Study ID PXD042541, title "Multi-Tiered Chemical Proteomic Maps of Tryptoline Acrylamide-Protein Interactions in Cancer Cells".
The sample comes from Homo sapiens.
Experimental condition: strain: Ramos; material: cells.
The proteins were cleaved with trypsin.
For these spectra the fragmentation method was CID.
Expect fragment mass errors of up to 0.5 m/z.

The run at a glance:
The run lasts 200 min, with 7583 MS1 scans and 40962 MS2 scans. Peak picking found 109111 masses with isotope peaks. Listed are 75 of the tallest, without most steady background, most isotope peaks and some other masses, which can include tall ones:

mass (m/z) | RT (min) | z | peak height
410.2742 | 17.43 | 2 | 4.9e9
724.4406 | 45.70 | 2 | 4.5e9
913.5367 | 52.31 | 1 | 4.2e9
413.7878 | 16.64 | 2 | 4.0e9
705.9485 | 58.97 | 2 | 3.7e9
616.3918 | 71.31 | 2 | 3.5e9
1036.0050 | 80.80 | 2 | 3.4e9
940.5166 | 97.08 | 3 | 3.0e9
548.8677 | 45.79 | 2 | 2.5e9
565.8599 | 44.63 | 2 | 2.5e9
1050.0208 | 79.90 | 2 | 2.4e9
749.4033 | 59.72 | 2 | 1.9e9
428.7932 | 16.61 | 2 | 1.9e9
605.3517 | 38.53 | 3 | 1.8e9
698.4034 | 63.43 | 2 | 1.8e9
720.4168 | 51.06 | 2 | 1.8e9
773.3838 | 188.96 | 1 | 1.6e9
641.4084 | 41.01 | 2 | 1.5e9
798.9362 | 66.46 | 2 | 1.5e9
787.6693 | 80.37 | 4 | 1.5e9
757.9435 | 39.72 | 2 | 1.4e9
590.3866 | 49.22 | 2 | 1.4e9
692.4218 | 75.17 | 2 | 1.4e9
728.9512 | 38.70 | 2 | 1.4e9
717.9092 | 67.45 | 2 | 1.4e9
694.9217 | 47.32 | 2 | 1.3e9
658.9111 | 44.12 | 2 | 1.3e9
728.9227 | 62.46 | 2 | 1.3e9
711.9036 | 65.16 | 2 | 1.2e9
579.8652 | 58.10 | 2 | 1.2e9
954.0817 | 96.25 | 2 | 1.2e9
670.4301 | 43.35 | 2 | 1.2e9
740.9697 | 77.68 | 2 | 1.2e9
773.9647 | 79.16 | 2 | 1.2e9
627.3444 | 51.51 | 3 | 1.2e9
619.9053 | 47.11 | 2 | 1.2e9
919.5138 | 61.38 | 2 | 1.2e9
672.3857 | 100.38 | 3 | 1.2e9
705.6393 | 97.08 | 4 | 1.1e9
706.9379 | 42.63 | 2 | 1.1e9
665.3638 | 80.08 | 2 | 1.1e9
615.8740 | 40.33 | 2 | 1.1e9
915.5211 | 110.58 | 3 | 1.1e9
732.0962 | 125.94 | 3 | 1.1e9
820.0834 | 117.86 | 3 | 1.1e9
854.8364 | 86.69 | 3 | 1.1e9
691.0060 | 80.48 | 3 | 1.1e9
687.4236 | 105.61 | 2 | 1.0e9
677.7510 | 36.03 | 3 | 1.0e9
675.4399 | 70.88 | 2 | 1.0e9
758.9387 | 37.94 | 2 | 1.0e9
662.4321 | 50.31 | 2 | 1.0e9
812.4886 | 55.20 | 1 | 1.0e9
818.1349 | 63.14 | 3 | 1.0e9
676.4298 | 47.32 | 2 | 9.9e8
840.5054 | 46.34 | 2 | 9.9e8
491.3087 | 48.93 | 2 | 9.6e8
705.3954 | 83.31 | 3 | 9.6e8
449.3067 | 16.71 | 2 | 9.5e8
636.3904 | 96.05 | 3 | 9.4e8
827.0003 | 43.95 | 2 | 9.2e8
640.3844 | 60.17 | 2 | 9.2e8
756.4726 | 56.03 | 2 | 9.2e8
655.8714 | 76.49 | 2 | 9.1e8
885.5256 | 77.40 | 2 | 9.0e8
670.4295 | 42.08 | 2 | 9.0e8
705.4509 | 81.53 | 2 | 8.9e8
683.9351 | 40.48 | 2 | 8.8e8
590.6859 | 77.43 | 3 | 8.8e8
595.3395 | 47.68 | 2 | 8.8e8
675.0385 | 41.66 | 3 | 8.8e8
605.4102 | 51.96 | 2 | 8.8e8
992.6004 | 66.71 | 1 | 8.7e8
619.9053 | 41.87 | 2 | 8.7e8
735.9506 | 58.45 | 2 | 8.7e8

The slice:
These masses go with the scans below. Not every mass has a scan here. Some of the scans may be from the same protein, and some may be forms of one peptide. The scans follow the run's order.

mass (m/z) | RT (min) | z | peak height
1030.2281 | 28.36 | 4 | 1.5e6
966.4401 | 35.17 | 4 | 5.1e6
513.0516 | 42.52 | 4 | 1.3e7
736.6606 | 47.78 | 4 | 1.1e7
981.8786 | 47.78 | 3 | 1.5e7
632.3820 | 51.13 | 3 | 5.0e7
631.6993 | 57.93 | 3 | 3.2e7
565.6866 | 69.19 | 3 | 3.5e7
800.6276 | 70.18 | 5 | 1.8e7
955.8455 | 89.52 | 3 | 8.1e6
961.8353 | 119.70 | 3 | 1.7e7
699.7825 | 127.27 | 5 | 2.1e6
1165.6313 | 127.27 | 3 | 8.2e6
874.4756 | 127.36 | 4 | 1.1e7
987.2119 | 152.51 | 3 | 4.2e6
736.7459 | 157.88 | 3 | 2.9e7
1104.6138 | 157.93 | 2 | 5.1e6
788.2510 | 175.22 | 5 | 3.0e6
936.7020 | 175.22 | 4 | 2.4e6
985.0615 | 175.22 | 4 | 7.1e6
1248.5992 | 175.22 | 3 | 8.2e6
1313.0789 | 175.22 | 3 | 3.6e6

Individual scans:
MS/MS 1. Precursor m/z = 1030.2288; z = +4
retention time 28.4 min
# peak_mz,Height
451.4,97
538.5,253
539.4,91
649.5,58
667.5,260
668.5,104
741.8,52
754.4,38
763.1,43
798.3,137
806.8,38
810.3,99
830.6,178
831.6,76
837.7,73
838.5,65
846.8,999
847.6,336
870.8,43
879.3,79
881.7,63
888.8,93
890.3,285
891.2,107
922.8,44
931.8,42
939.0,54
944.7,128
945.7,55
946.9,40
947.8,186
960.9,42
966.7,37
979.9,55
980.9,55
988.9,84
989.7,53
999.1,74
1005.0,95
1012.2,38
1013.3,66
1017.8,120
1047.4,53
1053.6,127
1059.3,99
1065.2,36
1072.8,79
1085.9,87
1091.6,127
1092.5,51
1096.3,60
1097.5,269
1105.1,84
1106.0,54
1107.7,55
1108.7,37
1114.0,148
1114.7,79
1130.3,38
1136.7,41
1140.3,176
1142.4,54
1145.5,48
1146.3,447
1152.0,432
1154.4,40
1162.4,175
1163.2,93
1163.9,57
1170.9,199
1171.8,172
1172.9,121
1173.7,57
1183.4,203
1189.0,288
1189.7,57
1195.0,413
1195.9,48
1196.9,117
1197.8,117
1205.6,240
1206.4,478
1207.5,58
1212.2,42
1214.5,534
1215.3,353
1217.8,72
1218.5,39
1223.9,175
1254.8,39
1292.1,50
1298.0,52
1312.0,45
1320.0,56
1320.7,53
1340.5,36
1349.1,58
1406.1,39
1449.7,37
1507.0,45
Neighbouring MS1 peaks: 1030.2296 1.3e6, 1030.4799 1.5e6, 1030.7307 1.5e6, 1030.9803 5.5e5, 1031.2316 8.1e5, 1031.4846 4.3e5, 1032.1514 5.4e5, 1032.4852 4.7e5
Suggested sequence: QK(tmtpro)GYNHGQGSYSYSNSYNSPGGGGGSDYNYESK(tmtpro)
Probability: 99%
Protein: Interleukin enhancer-binding factor 3 (ILF3, Q12906)
Labelled peaks:
| m/z | ion |
|---|---|
| 451.4 | y(1) |
| 538.5 | y(2) |
| 667.5 | y(3) |
| 830.6 | y(4) |
| 944.7 | y(5) |
| 1107.7 | y(6) |
| 846.8 | y(14)²⁺ |
| 890.3 | y(15)²⁺ |
| 1217.8 | b(8) |
| 988.9 | b(15)²⁺ |
| 1114.0 | b(17)²⁺ |
| 1170.9 | b(18)²⁺ |
| 1214.5 | b(19)²⁺ |
| 649.5 | y(3)-H2O |
| 539.4 | y(2) isotope |
| 668.5 | y(3) isotope |
| 831.6 | y(4) isotope |
| 945.7 | y(5) isotope |
| 1108.7 | y(6) isotope |

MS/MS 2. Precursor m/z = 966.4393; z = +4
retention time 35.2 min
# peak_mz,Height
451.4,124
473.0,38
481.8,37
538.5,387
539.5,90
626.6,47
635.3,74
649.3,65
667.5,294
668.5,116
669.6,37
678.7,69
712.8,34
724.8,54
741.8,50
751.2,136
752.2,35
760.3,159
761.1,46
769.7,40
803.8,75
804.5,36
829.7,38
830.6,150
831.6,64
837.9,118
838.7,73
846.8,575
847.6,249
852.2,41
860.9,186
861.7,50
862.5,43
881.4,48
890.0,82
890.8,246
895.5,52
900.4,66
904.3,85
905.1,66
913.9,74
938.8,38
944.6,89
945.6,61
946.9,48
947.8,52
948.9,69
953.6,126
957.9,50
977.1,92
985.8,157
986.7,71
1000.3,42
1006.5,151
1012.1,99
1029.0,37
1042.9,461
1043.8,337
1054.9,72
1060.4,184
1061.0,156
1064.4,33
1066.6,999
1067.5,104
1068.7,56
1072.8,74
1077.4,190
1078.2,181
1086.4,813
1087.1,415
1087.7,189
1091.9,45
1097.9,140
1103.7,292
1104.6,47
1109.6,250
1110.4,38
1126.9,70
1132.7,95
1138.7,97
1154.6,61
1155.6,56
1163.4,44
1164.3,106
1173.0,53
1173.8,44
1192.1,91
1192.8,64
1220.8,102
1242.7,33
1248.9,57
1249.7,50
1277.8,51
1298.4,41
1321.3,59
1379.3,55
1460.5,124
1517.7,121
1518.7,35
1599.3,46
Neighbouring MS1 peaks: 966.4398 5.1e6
Compared with scan 1, this peptide measures about 255.16 Da lighter. Shared peaks include that scan's y(1), y(2), y(3), y(4), y(5), y(14)²⁺ and y(15)²⁺. Moved by the same mass, divided by the ion's charge: that scan's b(15)²⁺ to 860.9 (b(13)²⁺ here), b(18)²⁺ to 1042.9 (b(16)²⁺ here).
Suggested sequence: (tmtpro)-GYN(deam)HGQGSYSYSNSYNSPGGGGGSDYNYESK(tmtpro)
Probability: 65%
Not ruled out: (tmtpro)-GYNHGQ(deam)GSYSYSNSYNSPGGGGGSDYNYESK(tmtpro) (25%)
The fragments leave the site open.
Protein: Interleukin enhancer-binding factor 3 (ILF3, Q12906)
Labelled peaks, taking the likeliest candidate:
| m/z | ion |
|---|---|
| 451.4 | y(1) |
| 538.5 | y(2) |
| 667.5 | y(3) |
| 830.6 | y(4) |
| 944.6 | y(5) |
| 846.8 | y(14)²⁺ |
| 890.0 | y(15)²⁺ |
| 860.9 | b(13)²⁺ |
| 985.8 | b(15)²⁺ |
| 1042.9 | b(16)²⁺ |
| 1086.4 | b(17)²⁺ |
| 1192.1 | b(20)²⁺ |
| 1220.8 | b(21)²⁺ |
| 1277.8 | b(23)²⁺ |
| 1321.3 | b(24)²⁺ |
| 1460.5 | b(26)²⁺ |
| 977.1 | b(15)-H2O²⁺ |
| 539.5 | y(2) isotope |
| 668.5 | y(3) isotope |
| 831.6 | y(4) isotope |

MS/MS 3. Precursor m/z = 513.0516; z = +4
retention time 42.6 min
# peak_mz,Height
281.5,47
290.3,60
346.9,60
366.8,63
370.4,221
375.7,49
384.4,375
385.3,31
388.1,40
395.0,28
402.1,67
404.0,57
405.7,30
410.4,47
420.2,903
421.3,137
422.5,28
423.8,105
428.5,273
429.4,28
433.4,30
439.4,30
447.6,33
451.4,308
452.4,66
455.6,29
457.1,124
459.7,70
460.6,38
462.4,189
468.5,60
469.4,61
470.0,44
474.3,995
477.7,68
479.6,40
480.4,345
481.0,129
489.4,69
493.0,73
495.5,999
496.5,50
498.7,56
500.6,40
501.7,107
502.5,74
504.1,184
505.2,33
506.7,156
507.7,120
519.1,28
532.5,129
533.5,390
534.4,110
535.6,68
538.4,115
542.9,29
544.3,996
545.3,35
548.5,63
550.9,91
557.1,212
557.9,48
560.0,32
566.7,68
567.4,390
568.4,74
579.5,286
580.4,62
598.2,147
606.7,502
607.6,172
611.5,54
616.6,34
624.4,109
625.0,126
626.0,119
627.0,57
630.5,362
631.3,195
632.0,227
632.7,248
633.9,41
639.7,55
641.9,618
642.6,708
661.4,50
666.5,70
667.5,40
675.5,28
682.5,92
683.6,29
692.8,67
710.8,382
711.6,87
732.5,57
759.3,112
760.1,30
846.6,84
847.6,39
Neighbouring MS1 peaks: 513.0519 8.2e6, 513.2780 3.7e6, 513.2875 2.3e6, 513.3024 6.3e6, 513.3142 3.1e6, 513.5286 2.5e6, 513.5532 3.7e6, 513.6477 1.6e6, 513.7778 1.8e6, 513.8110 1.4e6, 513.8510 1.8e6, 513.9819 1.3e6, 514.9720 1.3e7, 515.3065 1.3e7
Suggested sequence: (tmtpro)-DLPHAVQETFK(tmtpro)R
Probability: 98%
Protein: Retinoblastoma-associated protein (RB1, P06400)
Labelled peaks:
| m/z | ion |
|---|---|
| 557.1 | y(6)²⁺ |
| 606.7 | y(7)²⁺ |
| 641.9 | y(8)²⁺ |
| 710.8 | y(9)²⁺ |
| 474.3 | y(9)³⁺ |
| 759.3 | y(10)²⁺ |
| 506.7 | y(10)³⁺ |
| 544.3 | y(11)³⁺ |
| 630.5 | b(3) |
| 384.4 | b(4)²⁺ |
| 598.2 | b(8)²⁺ |
| 420.2 | b(1) or b(5)²⁺ |
| 428.5 | y(4)²⁺ or y(8)³⁺ |
| 533.5 | b(2) or b(7)²⁺ |
| 631.3 | b(3) isotope |

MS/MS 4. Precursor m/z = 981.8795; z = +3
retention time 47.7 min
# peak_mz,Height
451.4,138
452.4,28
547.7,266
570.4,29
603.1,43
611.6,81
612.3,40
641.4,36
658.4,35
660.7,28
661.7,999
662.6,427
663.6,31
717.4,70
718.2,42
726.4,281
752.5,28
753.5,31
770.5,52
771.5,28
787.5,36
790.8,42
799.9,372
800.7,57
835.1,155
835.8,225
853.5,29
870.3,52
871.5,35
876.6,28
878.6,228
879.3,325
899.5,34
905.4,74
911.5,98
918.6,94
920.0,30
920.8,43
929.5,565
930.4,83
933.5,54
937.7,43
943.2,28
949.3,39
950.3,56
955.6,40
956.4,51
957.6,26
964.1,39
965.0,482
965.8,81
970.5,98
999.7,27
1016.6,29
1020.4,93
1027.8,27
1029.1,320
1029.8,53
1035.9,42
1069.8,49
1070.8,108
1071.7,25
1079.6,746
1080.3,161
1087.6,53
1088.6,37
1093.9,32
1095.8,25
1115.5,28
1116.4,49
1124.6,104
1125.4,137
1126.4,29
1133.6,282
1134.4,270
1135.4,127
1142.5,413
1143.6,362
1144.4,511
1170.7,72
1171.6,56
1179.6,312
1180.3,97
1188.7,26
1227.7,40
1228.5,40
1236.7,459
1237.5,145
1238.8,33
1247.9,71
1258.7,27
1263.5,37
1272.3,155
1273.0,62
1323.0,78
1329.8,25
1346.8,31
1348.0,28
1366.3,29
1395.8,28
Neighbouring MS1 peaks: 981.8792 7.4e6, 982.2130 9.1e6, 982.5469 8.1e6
Suggested sequence: VNSTANAETQATSAFQTQK(tmtpro)PLK(tmtpro)
Probability: 99%
Protein: Retinoblastoma-associated protein (RB1, P06400)
Labelled peaks:
| m/z | ion |
|---|---|
| 451.4 | y(1) |
| 1093.9 | y(4) |
| 547.7 | y(4)²⁺ |
| 611.6 | y(5)²⁺ |
| 799.9 | y(8)²⁺ |
| 835.1 | y(9)²⁺ |
| 878.6 | y(10)²⁺ |
| 929.5 | y(11)²⁺ |
| 965.0 | y(12)²⁺ |
| 1029.1 | y(13)²⁺ |
| 1079.6 | y(14)²⁺ |
| 1179.6 | y(16)²⁺ |
| 658.4 | b(7) |
| 1087.6 | b(11) |
| 1142.5 | b(19)²⁺ |
| 452.4 | y(1) isotope |
| 1088.6 | b(11) isotope |

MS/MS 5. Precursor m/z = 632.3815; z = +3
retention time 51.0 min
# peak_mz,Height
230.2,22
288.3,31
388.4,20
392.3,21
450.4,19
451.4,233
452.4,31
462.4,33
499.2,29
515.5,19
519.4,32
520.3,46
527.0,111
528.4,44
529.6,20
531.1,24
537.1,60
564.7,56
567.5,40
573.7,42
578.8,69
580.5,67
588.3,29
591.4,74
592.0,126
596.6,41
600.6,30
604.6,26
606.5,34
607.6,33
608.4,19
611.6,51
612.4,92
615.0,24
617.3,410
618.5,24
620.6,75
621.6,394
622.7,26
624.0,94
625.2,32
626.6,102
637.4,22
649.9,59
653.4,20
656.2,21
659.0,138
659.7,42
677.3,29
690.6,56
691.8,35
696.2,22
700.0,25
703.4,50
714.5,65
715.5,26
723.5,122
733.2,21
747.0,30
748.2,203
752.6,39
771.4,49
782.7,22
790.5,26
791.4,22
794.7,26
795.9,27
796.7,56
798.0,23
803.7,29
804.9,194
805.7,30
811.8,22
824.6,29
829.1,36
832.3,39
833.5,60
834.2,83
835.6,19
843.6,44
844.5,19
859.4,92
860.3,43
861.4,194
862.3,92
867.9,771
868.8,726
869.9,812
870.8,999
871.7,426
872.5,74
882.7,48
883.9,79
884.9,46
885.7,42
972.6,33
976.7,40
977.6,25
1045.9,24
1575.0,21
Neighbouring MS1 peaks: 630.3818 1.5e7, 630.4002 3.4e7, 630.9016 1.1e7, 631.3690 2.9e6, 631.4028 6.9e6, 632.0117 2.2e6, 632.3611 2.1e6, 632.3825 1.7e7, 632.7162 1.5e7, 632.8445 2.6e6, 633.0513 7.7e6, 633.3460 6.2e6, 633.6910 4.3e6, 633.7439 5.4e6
Suggested sequence: (tmtpro)-SVK(tmtpro)EEAQNLIR
Probability: 90%
Protein: ATP-dependent DNA helicase Q5 (RECQL5, O94762)
Labelled peaks:
| m/z | ion |
|---|---|
| 288.3 | y(2) |
| 714.5 | y(6) |
| 972.6 | y(8) |
| 752.6 | y(10)²⁺ |
| 392.3 | b(1) |
| 527.0 | b(4)²⁺ |
| 591.4 | b(5)²⁺ |
| 748.2 | b(8)²⁺ |
| 804.9 | b(9)²⁺ |
| 861.4 | b(10)²⁺ |
| 626.6 | precursor-H2O³⁺ |
| 715.5 | y(6) isotope |

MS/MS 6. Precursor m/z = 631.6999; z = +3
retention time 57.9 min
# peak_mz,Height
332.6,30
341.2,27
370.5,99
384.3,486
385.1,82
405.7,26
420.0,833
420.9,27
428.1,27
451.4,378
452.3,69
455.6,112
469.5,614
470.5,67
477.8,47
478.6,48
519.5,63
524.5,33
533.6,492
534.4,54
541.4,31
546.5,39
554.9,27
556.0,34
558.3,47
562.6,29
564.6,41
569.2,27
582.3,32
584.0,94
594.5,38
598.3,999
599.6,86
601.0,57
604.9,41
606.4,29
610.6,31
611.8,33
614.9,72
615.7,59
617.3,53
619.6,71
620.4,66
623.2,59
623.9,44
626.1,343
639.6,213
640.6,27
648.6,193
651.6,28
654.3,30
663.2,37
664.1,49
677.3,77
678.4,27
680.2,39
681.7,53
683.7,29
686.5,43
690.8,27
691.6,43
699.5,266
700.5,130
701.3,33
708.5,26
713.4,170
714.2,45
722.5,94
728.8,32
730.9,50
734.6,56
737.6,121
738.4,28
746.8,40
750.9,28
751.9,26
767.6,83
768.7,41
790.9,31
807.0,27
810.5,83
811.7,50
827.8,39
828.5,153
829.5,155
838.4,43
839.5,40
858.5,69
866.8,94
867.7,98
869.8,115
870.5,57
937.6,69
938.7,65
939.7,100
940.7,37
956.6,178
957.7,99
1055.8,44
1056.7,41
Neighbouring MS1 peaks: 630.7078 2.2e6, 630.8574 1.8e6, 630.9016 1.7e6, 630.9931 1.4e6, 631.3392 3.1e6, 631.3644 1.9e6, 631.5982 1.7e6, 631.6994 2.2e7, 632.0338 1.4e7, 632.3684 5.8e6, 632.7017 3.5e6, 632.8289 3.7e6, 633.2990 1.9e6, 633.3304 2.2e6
Suggested sequence: (tmtpro)-DLPHAVQETFK(tmtpro)
Probability: 99%
Protein: Retinoblastoma-associated protein (RB1, P06400)
Labelled peaks:
| m/z | ion |
|---|---|
| 451.4 | y(1) |
| 699.5 | y(3) |
| 828.5 | y(4) |
| 956.6 | y(5) |
| 737.6 | y(10)²⁺ |
| 767.6 | b(4) |
| 384.3 | b(4)²⁺ |
| 838.4 | b(5) |
| 420.0 | b(5)²⁺ |
| 937.6 | b(6) |
| 469.5 | b(6)²⁺ |
| 533.6 | b(7)²⁺ |
| 648.6 | b(9)²⁺ |
| 810.5 | y(4)-H2O |
| 639.6 | b(9)-H2O²⁺ |
| 598.3 | y(2) or b(8)²⁺ |
| 626.1 | precursor-H2O³⁺ |
| 452.3 | y(1) isotope |
| 700.5 | y(3) isotope |
| 768.7 | b(4) isotope |
| 811.7 | y(4)-H2O isotope |
| 957.7 | y(5) isotope |

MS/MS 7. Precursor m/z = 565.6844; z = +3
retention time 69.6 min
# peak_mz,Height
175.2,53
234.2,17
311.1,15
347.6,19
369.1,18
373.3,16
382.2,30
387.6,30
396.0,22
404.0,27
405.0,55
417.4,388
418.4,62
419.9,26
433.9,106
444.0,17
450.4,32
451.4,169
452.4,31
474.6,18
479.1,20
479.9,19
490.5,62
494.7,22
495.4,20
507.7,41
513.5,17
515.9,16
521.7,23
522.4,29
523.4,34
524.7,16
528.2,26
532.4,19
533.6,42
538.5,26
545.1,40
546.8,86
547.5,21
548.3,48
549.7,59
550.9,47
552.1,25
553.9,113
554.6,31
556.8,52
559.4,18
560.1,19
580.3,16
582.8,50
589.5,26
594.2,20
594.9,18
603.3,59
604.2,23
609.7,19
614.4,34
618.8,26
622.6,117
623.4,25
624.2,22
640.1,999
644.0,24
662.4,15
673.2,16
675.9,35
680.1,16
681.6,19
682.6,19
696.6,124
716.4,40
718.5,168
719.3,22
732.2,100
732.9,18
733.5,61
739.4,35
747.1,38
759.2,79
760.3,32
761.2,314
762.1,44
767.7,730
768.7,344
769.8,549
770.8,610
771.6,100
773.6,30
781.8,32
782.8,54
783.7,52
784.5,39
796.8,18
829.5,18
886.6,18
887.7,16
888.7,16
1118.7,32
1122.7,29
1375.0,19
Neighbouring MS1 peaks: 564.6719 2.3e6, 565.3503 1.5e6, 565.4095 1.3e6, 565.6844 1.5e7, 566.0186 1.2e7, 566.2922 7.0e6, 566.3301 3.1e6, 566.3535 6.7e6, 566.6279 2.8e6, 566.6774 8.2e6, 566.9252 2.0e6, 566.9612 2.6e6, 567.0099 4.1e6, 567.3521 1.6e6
Suggested sequence: (tmtpro)-K(tmtpro)ELLADLER
Probability: 99%
Protein: ATP-dependent DNA helicase Q5 (RECQL5, O94762)
Labelled peaks:
| m/z | ion |
|---|---|
| 175.2 | y(1) |
| 417.4 | y(3) |
| 603.3 | y(5) |
| 716.4 | y(6) |
| 433.9 | b(2)²⁺ |
| 490.5 | b(3)²⁺ |
| 546.8 | b(4)²⁺ |
| 640.1 | b(6)²⁺ |
| 696.6 | b(7)²⁺ |
| 761.2 | b(8)²⁺ |
| 418.4 | y(3) isotope |
| 604.2 | y(5) isotope |

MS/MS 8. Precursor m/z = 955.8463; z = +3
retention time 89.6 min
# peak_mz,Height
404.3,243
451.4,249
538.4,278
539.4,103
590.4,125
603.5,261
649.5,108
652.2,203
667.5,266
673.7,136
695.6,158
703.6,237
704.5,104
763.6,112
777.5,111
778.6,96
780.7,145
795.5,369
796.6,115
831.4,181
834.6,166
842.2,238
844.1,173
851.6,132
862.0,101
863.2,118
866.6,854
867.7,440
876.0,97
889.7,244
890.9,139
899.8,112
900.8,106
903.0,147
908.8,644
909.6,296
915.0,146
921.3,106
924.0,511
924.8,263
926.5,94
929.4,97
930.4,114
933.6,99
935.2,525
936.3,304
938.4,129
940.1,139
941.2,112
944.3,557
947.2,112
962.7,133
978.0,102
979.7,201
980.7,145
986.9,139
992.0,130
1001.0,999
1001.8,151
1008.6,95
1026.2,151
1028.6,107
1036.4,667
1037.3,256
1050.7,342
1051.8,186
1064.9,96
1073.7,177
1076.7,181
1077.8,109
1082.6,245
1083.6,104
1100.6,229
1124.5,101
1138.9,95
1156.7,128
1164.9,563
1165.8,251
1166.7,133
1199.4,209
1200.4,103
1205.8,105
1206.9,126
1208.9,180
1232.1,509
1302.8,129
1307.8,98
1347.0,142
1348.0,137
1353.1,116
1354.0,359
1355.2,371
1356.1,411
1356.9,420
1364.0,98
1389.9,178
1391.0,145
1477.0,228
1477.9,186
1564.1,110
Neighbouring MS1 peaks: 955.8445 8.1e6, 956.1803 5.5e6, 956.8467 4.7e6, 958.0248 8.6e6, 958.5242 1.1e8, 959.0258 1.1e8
Suggested sequence: (tmtpro)-VWIMQNETGISHDAIAQESK(tmtpro)
Probability: 99%
Protein: Zinc finger CCCH domain-containing protein 7A (ZC3H7A, Q8IWR0)
Labelled peaks:
| m/z | ion |
|---|---|
| 451.4 | y(1) |
| 538.4 | y(2) |
| 667.5 | y(3) |
| 795.5 | y(4) |
| 866.6 | y(5) |
| 979.7 | y(6) |
| 1050.7 | y(7) |
| 1165.8 | y(8) |
| 1302.8 | y(9) |
| 1389.9 | y(10) |
| 695.6 | y(10)²⁺ |
| 780.7 | y(12)²⁺ |
| 1138.9 | y(18)²⁺ |
| 1232.1 | y(19)²⁺ |
| 404.3 | b(1) |
| 590.4 | b(2) |
| 703.6 | b(3) |
| 834.6 | b(4) |
| 1076.7 | b(6) |
| 1205.8 | b(7) |
| 908.8 | b(13)²⁺ |
| 944.3 | b(14)²⁺ |
| 1001.0 | b(15)²⁺ |
| 1036.4 | b(16)²⁺ |
| 1164.9 | b(18)²⁺ |
| 649.5 | y(3)-H2O |
| 777.5 | y(4)-H2O |
| 842.2 | b(12)-H2O²⁺ |
| 935.2 | b(14)-H2O²⁺ |
| 539.4 | y(2) isotope |
| 704.5 | b(3) isotope |
| 796.6 | y(4) isotope |
| 867.7 | y(5) isotope |
| 980.7 | y(6) isotope |
| 1051.8 | y(7) isotope |
| 1077.8 | b(6) isotope |
| 1166.7 | y(8) isotope |
| 1391.0 | y(10) isotope |

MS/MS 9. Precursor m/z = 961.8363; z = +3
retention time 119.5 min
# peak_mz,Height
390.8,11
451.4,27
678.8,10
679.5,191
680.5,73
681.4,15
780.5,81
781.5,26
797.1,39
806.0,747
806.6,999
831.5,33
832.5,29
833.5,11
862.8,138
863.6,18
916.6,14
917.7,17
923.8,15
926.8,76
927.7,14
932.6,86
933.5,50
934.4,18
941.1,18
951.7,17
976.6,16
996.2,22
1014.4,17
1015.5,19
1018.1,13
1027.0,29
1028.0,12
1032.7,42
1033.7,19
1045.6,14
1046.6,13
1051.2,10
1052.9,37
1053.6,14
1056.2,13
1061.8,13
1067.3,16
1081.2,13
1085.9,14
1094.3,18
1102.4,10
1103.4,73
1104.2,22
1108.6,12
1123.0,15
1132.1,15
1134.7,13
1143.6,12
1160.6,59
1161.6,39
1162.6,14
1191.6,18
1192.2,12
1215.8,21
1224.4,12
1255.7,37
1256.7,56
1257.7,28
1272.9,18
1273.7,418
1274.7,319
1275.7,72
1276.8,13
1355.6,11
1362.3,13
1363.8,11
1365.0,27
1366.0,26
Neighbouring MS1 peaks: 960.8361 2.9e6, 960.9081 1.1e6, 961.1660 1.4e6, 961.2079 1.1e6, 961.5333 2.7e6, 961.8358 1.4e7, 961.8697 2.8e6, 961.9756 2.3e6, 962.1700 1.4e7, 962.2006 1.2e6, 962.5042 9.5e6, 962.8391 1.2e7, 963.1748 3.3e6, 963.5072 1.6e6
Suggested sequence: NENPVDYTVQIPPSTTYAITPMK(tmtpro)
Probability: 90%
Protein: Interleukin enhancer-binding factor 3 (ILF3, Q12906)
Labelled peaks:
| m/z | ion |
|---|---|
| 451.4 | y(1) |
| 679.5 | y(3) |
| 780.5 | y(4) |
| 806.0 | y(12)²⁺ |
| 862.8 | y(13)²⁺ |
| 926.8 | y(14)²⁺ |
| 1032.7 | b(9) |
| 1160.6 | b(10) |
| 1273.7 | b(11) |
| 996.2 | b(18)²⁺ |
| 1052.9 | b(19)²⁺ |
| 1103.4 | b(20)²⁺ |
| 797.1 | y(12)-H2O²⁺ |
| 1255.7 | b(11)-H2O |
| 1256.7 | b(11)-NH3 |
| 680.5 | y(3) isotope |
| 781.5 | y(4) isotope |
| 1033.7 | b(9) isotope |
| 1161.6 | b(10) isotope |
| 1257.7 | b(11)-NH3 isotope |
| 1274.7 | b(11) isotope |

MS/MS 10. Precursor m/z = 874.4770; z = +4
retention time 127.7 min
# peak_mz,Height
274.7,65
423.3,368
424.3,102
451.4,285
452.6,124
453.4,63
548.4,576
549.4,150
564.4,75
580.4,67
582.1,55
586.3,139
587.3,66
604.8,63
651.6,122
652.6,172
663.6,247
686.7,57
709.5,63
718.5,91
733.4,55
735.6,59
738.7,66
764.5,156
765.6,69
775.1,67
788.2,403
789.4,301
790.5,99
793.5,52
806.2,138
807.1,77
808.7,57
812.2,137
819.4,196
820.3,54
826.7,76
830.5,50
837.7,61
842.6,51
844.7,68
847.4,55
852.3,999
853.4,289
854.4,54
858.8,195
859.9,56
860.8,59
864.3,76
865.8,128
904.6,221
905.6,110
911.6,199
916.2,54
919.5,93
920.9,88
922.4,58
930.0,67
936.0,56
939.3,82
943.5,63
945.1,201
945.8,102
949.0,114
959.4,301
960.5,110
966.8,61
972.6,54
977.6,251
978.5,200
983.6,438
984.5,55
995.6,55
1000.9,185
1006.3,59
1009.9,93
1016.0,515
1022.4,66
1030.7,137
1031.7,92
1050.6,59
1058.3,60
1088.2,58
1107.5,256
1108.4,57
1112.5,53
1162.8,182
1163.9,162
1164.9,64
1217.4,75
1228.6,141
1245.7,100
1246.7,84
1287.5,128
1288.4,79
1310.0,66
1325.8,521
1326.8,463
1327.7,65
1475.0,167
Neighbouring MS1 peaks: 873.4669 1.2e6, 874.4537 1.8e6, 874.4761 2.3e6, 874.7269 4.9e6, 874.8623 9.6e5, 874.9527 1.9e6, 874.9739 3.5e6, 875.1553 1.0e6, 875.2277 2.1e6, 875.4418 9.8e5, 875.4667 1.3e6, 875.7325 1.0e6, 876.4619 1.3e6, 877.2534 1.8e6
Suggested sequence: (tmtpro)-GSVSASEQGTLNPTAQDPFQLSAPGVSLK(tmtpro)
Probability: 90%
Protein: ATP-dependent DNA helicase Q5 (RECQL5, O94762)
Labelled peaks:
| m/z | ion |
|---|---|
| 451.4 | y(1) |
| 564.4 | y(2) |
| 651.6 | y(3) |
| 904.6 | y(6) |
| 652.6 | y(10)²⁺ |
| 1030.7 | y(17)²⁺ |
| 548.4 | b(3) |
| 793.5 | b(6) |
| 922.4 | b(7) |
| 1050.6 | b(8) |
| 1107.5 | b(9) |
| 1217.4 | b(21)²⁺ |
| 1287.5 | y(22)²⁺ or b(23)-H2O²⁺ |
| 549.4 | b(3) isotope |
| 905.6 | y(6) isotope |
| 1108.4 | b(9) isotope |

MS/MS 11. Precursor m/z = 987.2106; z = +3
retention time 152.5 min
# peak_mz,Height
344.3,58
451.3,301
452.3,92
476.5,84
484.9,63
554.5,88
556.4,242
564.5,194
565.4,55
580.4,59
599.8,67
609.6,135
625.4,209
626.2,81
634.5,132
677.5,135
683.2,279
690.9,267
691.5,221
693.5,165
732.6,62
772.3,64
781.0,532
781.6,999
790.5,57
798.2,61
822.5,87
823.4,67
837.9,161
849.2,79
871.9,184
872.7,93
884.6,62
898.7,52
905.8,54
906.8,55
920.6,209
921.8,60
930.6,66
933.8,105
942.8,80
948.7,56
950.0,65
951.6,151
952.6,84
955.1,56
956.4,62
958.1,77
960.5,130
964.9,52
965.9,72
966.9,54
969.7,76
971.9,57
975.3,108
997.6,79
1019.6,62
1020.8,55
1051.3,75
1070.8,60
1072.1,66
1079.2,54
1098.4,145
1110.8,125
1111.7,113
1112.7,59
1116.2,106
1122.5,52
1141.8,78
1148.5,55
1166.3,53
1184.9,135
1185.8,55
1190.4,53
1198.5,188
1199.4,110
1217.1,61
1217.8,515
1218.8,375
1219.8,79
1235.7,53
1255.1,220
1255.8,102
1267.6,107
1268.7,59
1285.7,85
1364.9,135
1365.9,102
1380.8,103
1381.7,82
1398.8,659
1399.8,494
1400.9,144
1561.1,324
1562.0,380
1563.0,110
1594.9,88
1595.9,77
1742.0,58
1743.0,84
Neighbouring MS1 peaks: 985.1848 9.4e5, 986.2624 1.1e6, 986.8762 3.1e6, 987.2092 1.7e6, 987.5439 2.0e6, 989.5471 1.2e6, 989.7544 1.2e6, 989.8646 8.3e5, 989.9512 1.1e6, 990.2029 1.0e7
Suggested sequence: (tmtpro)-TSSIEEC(cam)SSLPVFPTNDLLLK(tmtpro) at M+1
Probability: 99%
Protein: Zinc finger protein 292 (ZNF292, O60281)
Labelled peaks:
| m/z | ion |
|---|---|
| 451.3 | y(1) |
| 564.5 | y(2) |
| 677.5 | y(3) |
| 790.5 | y(4) |
| 905.8 | y(5) |
| 1019.6 | y(6) |
| 1217.8 | y(8) |
| 609.6 | y(8)²⁺ |
| 1364.9 | y(9) |
| 683.2 | y(9)²⁺ |
| 732.6 | y(10)²⁺ |
| 1561.1 | y(11) |
| 781.0 | y(11)²⁺ |
| 837.9 | y(12)²⁺ |
| 1190.4 | y(18)²⁺ |
| 580.4 | b(3) |
| 693.5 | b(4) |
| 822.5 | b(5) |
| 951.6 | b(6) |
| 476.5 | b(6)²⁺ |
| 556.4 | b(7)²⁺ |
| 1285.7 | b(9) |
| 1398.8 | b(10) |
| 1594.9 | b(12) |
| 798.2 | b(12)²⁺ |
| 1742.0 | b(13) |
| 1141.8 | b(18)²⁺ |
| 1255.1 | b(20)²⁺ |
| 1267.6 | b(9)-H2O |
| 1380.8 | b(10)-H2O |
| 690.9 | b(10)-H2O²⁺ |
| 1198.5 | b(19)²⁺ or b(8) |
| 452.3 | y(1) isotope |
| 565.4 | y(2) isotope |
| 952.6 | b(6) isotope |
| 1218.8 | y(8) isotope |
| 1268.7 | b(9)-H2O isotope |
| 1365.9 | y(9) isotope |
| 1381.7 | b(10)-H2O isotope |
| 1399.8 | b(10) isotope |
| 1562.0 | y(11) isotope |
| 1595.9 | b(12) isotope |

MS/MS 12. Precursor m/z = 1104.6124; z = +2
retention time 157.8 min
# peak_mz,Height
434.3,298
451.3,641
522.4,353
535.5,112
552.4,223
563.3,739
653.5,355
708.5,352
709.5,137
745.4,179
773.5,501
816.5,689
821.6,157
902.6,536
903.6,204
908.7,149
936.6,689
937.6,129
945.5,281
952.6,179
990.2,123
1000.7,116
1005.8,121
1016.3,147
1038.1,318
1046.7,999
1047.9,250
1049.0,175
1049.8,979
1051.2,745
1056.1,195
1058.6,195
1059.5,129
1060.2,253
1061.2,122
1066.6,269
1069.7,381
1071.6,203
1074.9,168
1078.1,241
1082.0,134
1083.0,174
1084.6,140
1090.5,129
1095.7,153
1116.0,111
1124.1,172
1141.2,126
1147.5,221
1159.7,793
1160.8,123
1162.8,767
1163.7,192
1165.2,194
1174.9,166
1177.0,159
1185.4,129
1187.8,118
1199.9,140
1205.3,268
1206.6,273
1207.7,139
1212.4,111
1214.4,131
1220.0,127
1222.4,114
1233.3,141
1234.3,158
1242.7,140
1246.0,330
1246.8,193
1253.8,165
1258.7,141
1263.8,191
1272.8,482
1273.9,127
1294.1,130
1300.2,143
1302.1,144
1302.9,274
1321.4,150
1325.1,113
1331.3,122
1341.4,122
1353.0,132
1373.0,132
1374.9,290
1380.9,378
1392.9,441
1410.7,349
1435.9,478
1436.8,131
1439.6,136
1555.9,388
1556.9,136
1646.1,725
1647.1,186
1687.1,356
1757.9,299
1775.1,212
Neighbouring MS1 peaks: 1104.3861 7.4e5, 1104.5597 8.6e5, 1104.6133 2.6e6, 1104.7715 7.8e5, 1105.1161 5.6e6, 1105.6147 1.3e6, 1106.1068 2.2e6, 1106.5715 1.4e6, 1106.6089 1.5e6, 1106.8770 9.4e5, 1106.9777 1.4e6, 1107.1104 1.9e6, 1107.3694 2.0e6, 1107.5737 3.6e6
Suggested sequence: (tmtpro)-EEPIYIITEYMAK(tmtpro)
Probability: 99%
Protein: Tyrosine-protein kinase Lyn (LYN, P07948)
Labelled peaks:
| m/z | ion |
|---|---|
| 451.3 | y(1) |
| 522.4 | y(2) |
| 653.5 | y(3) |
| 816.5 | y(4) |
| 945.5 | y(5) |
| 1046.7 | y(6) |
| 1159.7 | y(7) |
| 1272.8 | y(8) |
| 1435.9 | y(9) |
| 1646.1 | y(11) |
| 1775.1 | y(12) |
| 434.3 | b(1) |
| 563.3 | b(2) |
| 773.5 | b(4) |
| 936.6 | b(5) |
| 1049.8 | b(6) |
| 1162.8 | b(7) |
| 1263.8 | b(8) |
| 1392.9 | b(9) |
| 1555.9 | b(10) |
| 1687.1 | b(11) |
| 1757.9 | b(12) |
| 1374.9 | b(9)-H2O |
| 535.5 | a(2) |
| 745.4 | a(4) |
| 1095.7 | precursor-H2O²⁺ |
| 937.6 | b(5) isotope |
| 1047.9 | y(6) isotope |
| 1160.8 | y(7) isotope |
| 1163.7 | b(7) isotope |
| 1273.9 | y(8) isotope |
| 1436.8 | y(9) isotope |
| 1556.9 | b(10) isotope |
| 1647.1 | y(11) isotope |

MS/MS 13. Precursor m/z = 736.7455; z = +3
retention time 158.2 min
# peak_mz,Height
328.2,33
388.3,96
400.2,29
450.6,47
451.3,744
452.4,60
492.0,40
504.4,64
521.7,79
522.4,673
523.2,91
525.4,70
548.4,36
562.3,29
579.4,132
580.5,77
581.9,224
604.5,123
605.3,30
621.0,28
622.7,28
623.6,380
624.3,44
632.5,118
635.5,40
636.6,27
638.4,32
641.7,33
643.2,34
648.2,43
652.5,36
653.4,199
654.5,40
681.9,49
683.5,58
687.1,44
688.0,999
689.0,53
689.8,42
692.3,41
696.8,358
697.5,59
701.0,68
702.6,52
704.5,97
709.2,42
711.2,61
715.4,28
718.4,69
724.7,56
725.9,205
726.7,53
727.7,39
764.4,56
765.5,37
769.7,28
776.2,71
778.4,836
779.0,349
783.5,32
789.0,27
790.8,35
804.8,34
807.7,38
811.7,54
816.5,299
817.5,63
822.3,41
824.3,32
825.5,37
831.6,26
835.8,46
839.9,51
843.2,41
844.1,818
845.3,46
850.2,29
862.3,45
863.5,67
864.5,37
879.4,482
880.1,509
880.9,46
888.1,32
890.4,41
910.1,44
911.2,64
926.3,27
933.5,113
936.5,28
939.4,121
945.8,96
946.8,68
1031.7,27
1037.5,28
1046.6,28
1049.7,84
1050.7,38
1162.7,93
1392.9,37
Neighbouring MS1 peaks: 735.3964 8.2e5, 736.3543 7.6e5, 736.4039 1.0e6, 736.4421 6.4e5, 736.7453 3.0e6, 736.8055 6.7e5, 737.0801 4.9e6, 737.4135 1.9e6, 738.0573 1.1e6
The same neutral mass as scan 12, in a different charge state and at about the same time. The peaks in common include scan 12's b(6), b(7), b(9), y(1), y(2), y(3), y(4) and y(6).
Suggested sequence: (tmtpro)-EEPIYIITEYMAK(tmtpro)
Probability: 99%
Protein: Tyrosine-protein kinase Lyn (LYN, P07948)
Labelled peaks:
| m/z | ion |
|---|---|
| 451.3 | y(1) |
| 522.4 | y(2) |
| 653.4 | y(3) |
| 816.5 | y(4) |
| 1046.6 | y(6) |
| 888.1 | y(12)²⁺ |
| 936.5 | b(5) |
| 1049.7 | b(6) |
| 1162.7 | b(7) |
| 581.9 | b(7)²⁺ |
| 632.5 | b(8)²⁺ |
| 1392.9 | b(9) |
| 696.8 | b(9)²⁺ |
| 778.4 | b(10)²⁺ |
| 844.1 | b(11)²⁺ |
| 879.4 | b(12)²⁺ |
| 504.4 | y(2)-H2O |
| 623.6 | b(8)-H2O²⁺ |
| 688.0 | b(9)-H2O²⁺ |
| 452.4 | y(1) isotope |
| 523.2 | y(2) isotope |
| 654.5 | y(3) isotope |
| 817.5 | y(4) isotope |
| 1050.7 | b(6) isotope |

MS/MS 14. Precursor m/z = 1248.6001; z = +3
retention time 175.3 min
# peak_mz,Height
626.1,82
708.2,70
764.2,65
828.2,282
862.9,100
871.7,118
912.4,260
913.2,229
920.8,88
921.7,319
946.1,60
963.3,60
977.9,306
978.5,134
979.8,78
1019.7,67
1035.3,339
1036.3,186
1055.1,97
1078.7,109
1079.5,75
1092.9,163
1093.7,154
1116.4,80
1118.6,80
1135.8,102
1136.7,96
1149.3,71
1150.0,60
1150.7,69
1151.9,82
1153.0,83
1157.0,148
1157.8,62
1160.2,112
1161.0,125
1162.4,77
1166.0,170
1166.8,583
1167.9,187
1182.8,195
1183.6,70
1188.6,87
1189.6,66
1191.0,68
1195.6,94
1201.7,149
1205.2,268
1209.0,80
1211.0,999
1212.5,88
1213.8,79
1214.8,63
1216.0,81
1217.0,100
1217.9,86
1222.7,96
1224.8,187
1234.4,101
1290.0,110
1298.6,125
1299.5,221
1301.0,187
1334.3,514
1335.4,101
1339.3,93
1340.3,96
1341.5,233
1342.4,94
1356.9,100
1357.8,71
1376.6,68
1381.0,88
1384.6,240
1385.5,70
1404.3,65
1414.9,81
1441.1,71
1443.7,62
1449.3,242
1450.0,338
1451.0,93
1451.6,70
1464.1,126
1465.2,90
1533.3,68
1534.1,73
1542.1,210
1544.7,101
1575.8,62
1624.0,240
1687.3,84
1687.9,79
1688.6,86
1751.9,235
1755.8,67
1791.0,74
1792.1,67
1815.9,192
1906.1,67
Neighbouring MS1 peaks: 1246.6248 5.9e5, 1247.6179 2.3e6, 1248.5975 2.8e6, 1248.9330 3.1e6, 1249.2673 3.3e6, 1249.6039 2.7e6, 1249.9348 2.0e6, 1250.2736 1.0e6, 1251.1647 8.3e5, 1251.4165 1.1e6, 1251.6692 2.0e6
Suggested sequence: (tmtpro)-AEERPTFDYLQSVLDDFYTATEGQYQQQP
Probability: 98%
Protein: Tyrosine-protein kinase Lyn (LYN, P07948)
Labelled peaks:
| m/z | ion |
|---|---|
| 1078.7 | y(9) |
| 1149.3 | y(10) |
| 1135.8 | b(7) |
| 626.1 | b(8)²⁺ |
| 828.2 | b(11)²⁺ |
| 871.7 | b(12)²⁺ |
| 977.9 | b(14)²⁺ |
| 1035.3 | b(15)²⁺ |
| 1092.9 | b(16)²⁺ |
| 1166.0 | b(17)²⁺ |
| 1298.6 | b(19)²⁺ |
| 1384.6 | b(21)²⁺ |
| 1687.3 | b(26)²⁺ |
| 1118.6 | b(7)-NH3 |
| 1079.5 | y(9) isotope |

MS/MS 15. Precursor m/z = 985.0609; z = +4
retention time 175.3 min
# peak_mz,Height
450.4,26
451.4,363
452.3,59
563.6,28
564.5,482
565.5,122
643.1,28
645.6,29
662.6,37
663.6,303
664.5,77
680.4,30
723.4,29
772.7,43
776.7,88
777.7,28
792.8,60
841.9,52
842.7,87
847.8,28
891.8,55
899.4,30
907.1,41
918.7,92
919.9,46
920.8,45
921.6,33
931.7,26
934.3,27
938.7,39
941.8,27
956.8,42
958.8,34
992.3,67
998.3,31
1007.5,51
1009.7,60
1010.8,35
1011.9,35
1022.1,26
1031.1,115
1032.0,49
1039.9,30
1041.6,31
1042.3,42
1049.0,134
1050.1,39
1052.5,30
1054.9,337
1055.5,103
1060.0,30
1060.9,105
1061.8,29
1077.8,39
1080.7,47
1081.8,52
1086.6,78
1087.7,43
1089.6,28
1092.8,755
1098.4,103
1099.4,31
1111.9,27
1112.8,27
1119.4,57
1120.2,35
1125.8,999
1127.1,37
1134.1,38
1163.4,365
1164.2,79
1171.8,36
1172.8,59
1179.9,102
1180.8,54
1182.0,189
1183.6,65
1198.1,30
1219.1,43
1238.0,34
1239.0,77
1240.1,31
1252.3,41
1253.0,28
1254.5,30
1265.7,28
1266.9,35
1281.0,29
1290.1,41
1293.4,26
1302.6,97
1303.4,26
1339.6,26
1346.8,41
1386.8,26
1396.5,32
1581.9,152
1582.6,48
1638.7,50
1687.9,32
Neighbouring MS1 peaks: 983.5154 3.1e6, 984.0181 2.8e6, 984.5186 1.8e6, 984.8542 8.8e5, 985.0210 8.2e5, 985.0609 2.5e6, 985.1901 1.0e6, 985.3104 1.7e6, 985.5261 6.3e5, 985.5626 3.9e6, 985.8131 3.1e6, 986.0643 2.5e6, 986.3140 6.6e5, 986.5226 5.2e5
Suggested sequence: VADNLAIQLAAVTEDK(tmtpro)YEILQSVDDAAIVIK(tmtpro)
Probability: 99%
Protein: Interleukin enhancer-binding factor 3 (ILF3, Q12906)
Labelled peaks:
| m/z | ion |
|---|---|
| 451.4 | y(1) |
| 564.5 | y(2) |
| 663.6 | y(3) |
| 776.7 | y(4) |
| 847.8 | y(5) |
| 918.7 | y(6) |
| 938.7 | b(9) |
| 1009.7 | b(10) |
| 1080.7 | b(11) |
| 1179.9 | b(12) |
| 1060.9 | b(17)²⁺ |
| 1182.0 | b(19)²⁺ |
| 1302.6 | b(21)²⁺ |
| 645.6 | y(3)-H2O |
| 680.4 | b(7)-NH3 |
| 452.3 | y(1) isotope |
| 565.5 | y(2) isotope |
| 664.5 | y(3) isotope |
| 777.7 | y(4) isotope |
| 1010.8 | b(10) isotope |
| 1180.8 | b(12) isotope |

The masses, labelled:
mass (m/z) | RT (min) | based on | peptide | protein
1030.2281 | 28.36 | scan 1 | QK(tmtpro)GYNHGQGSYSYSNSYNSPGGGGGSDYNYESK(tmtpro) | ILF3
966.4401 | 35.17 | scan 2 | (tmtpro)-GYN(deam)HGQGSYSYSNSYNSPGGGGGSDYNYESK(tmtpro) (site uncertain) | ILF3
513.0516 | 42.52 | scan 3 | (tmtpro)-DLPHAVQETFK(tmtpro)R | RB1
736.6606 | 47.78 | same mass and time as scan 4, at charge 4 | VNSTANAETQATSAFQTQK(tmtpro)PLK(tmtpro) | RB1
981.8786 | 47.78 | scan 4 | VNSTANAETQATSAFQTQK(tmtpro)PLK(tmtpro) | RB1
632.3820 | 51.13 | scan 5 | (tmtpro)-SVK(tmtpro)EEAQNLIR | RECQL5
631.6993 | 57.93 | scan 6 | (tmtpro)-DLPHAVQETFK(tmtpro) | RB1
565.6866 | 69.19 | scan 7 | (tmtpro)-K(tmtpro)ELLADLER | RECQL5
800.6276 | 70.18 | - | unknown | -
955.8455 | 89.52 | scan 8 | (tmtpro)-VWIMQNETGISHDAIAQESK(tmtpro) | ZC3H7A
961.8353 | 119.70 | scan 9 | NENPVDYTVQIPPSTTYAITPMK(tmtpro) | ILF3
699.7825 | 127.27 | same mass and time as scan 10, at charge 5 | (tmtpro)-GSVSASEQGTLNPTAQDPFQLSAPGVSLK(tmtpro) | RECQL5
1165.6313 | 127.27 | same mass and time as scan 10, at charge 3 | (tmtpro)-GSVSASEQGTLNPTAQDPFQLSAPGVSLK(tmtpro) | RECQL5
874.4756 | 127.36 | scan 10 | (tmtpro)-GSVSASEQGTLNPTAQDPFQLSAPGVSLK(tmtpro) | RECQL5
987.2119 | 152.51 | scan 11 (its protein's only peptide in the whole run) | (tmtpro)-TSSIEEC(cam)SSLPVFPTNDLLLK(tmtpro) at M+1 | ZNF292 (rests on one peptide)
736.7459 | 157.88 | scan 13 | (tmtpro)-EEPIYIITEYMAK(tmtpro) | LYN
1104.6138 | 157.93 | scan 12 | (tmtpro)-EEPIYIITEYMAK(tmtpro) | LYN
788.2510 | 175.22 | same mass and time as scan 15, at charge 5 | VADNLAIQLAAVTEDK(tmtpro)YEILQSVDDAAIVIK(tmtpro) | ILF3
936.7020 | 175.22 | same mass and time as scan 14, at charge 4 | (tmtpro)-AEERPTFDYLQSVLDDFYTATEGQYQQQP | LYN
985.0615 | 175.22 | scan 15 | VADNLAIQLAAVTEDK(tmtpro)YEILQSVDDAAIVIK(tmtpro) | ILF3
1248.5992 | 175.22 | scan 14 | (tmtpro)-AEERPTFDYLQSVLDDFYTATEGQYQQQP | LYN
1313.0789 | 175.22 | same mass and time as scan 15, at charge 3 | VADNLAIQLAAVTEDK(tmtpro)YEILQSVDDAAIVIK(tmtpro) | ILF3

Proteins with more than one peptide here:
- Scans 1, 2, 9 and 15: 4 peptides of Interleukin enhancer-binding factor 3 (ILF3, Q12906). These scans cover residues 128-158, 349-371 and 774-806 of its 894 residues.
- Scans 3, 4 and 6: 3 peptides of Retinoblastoma-associated protein (RB1, P06400). These scans cover residues 622-643 and 730-741 of its 928 residues.
- Scans 5, 7 and 10: 3 peptides of ATP-dependent DNA helicase Q5 (RECQL5, O94762). These scans cover residues 110-118, 885-913 and 958-968 of its 991 residues.
- Scans 12, 13 and 14: 2 peptides of Tyrosine-protein kinase Lyn (LYN, P07948). These scans cover residues 312-324 and 484-512 of its 512 residues.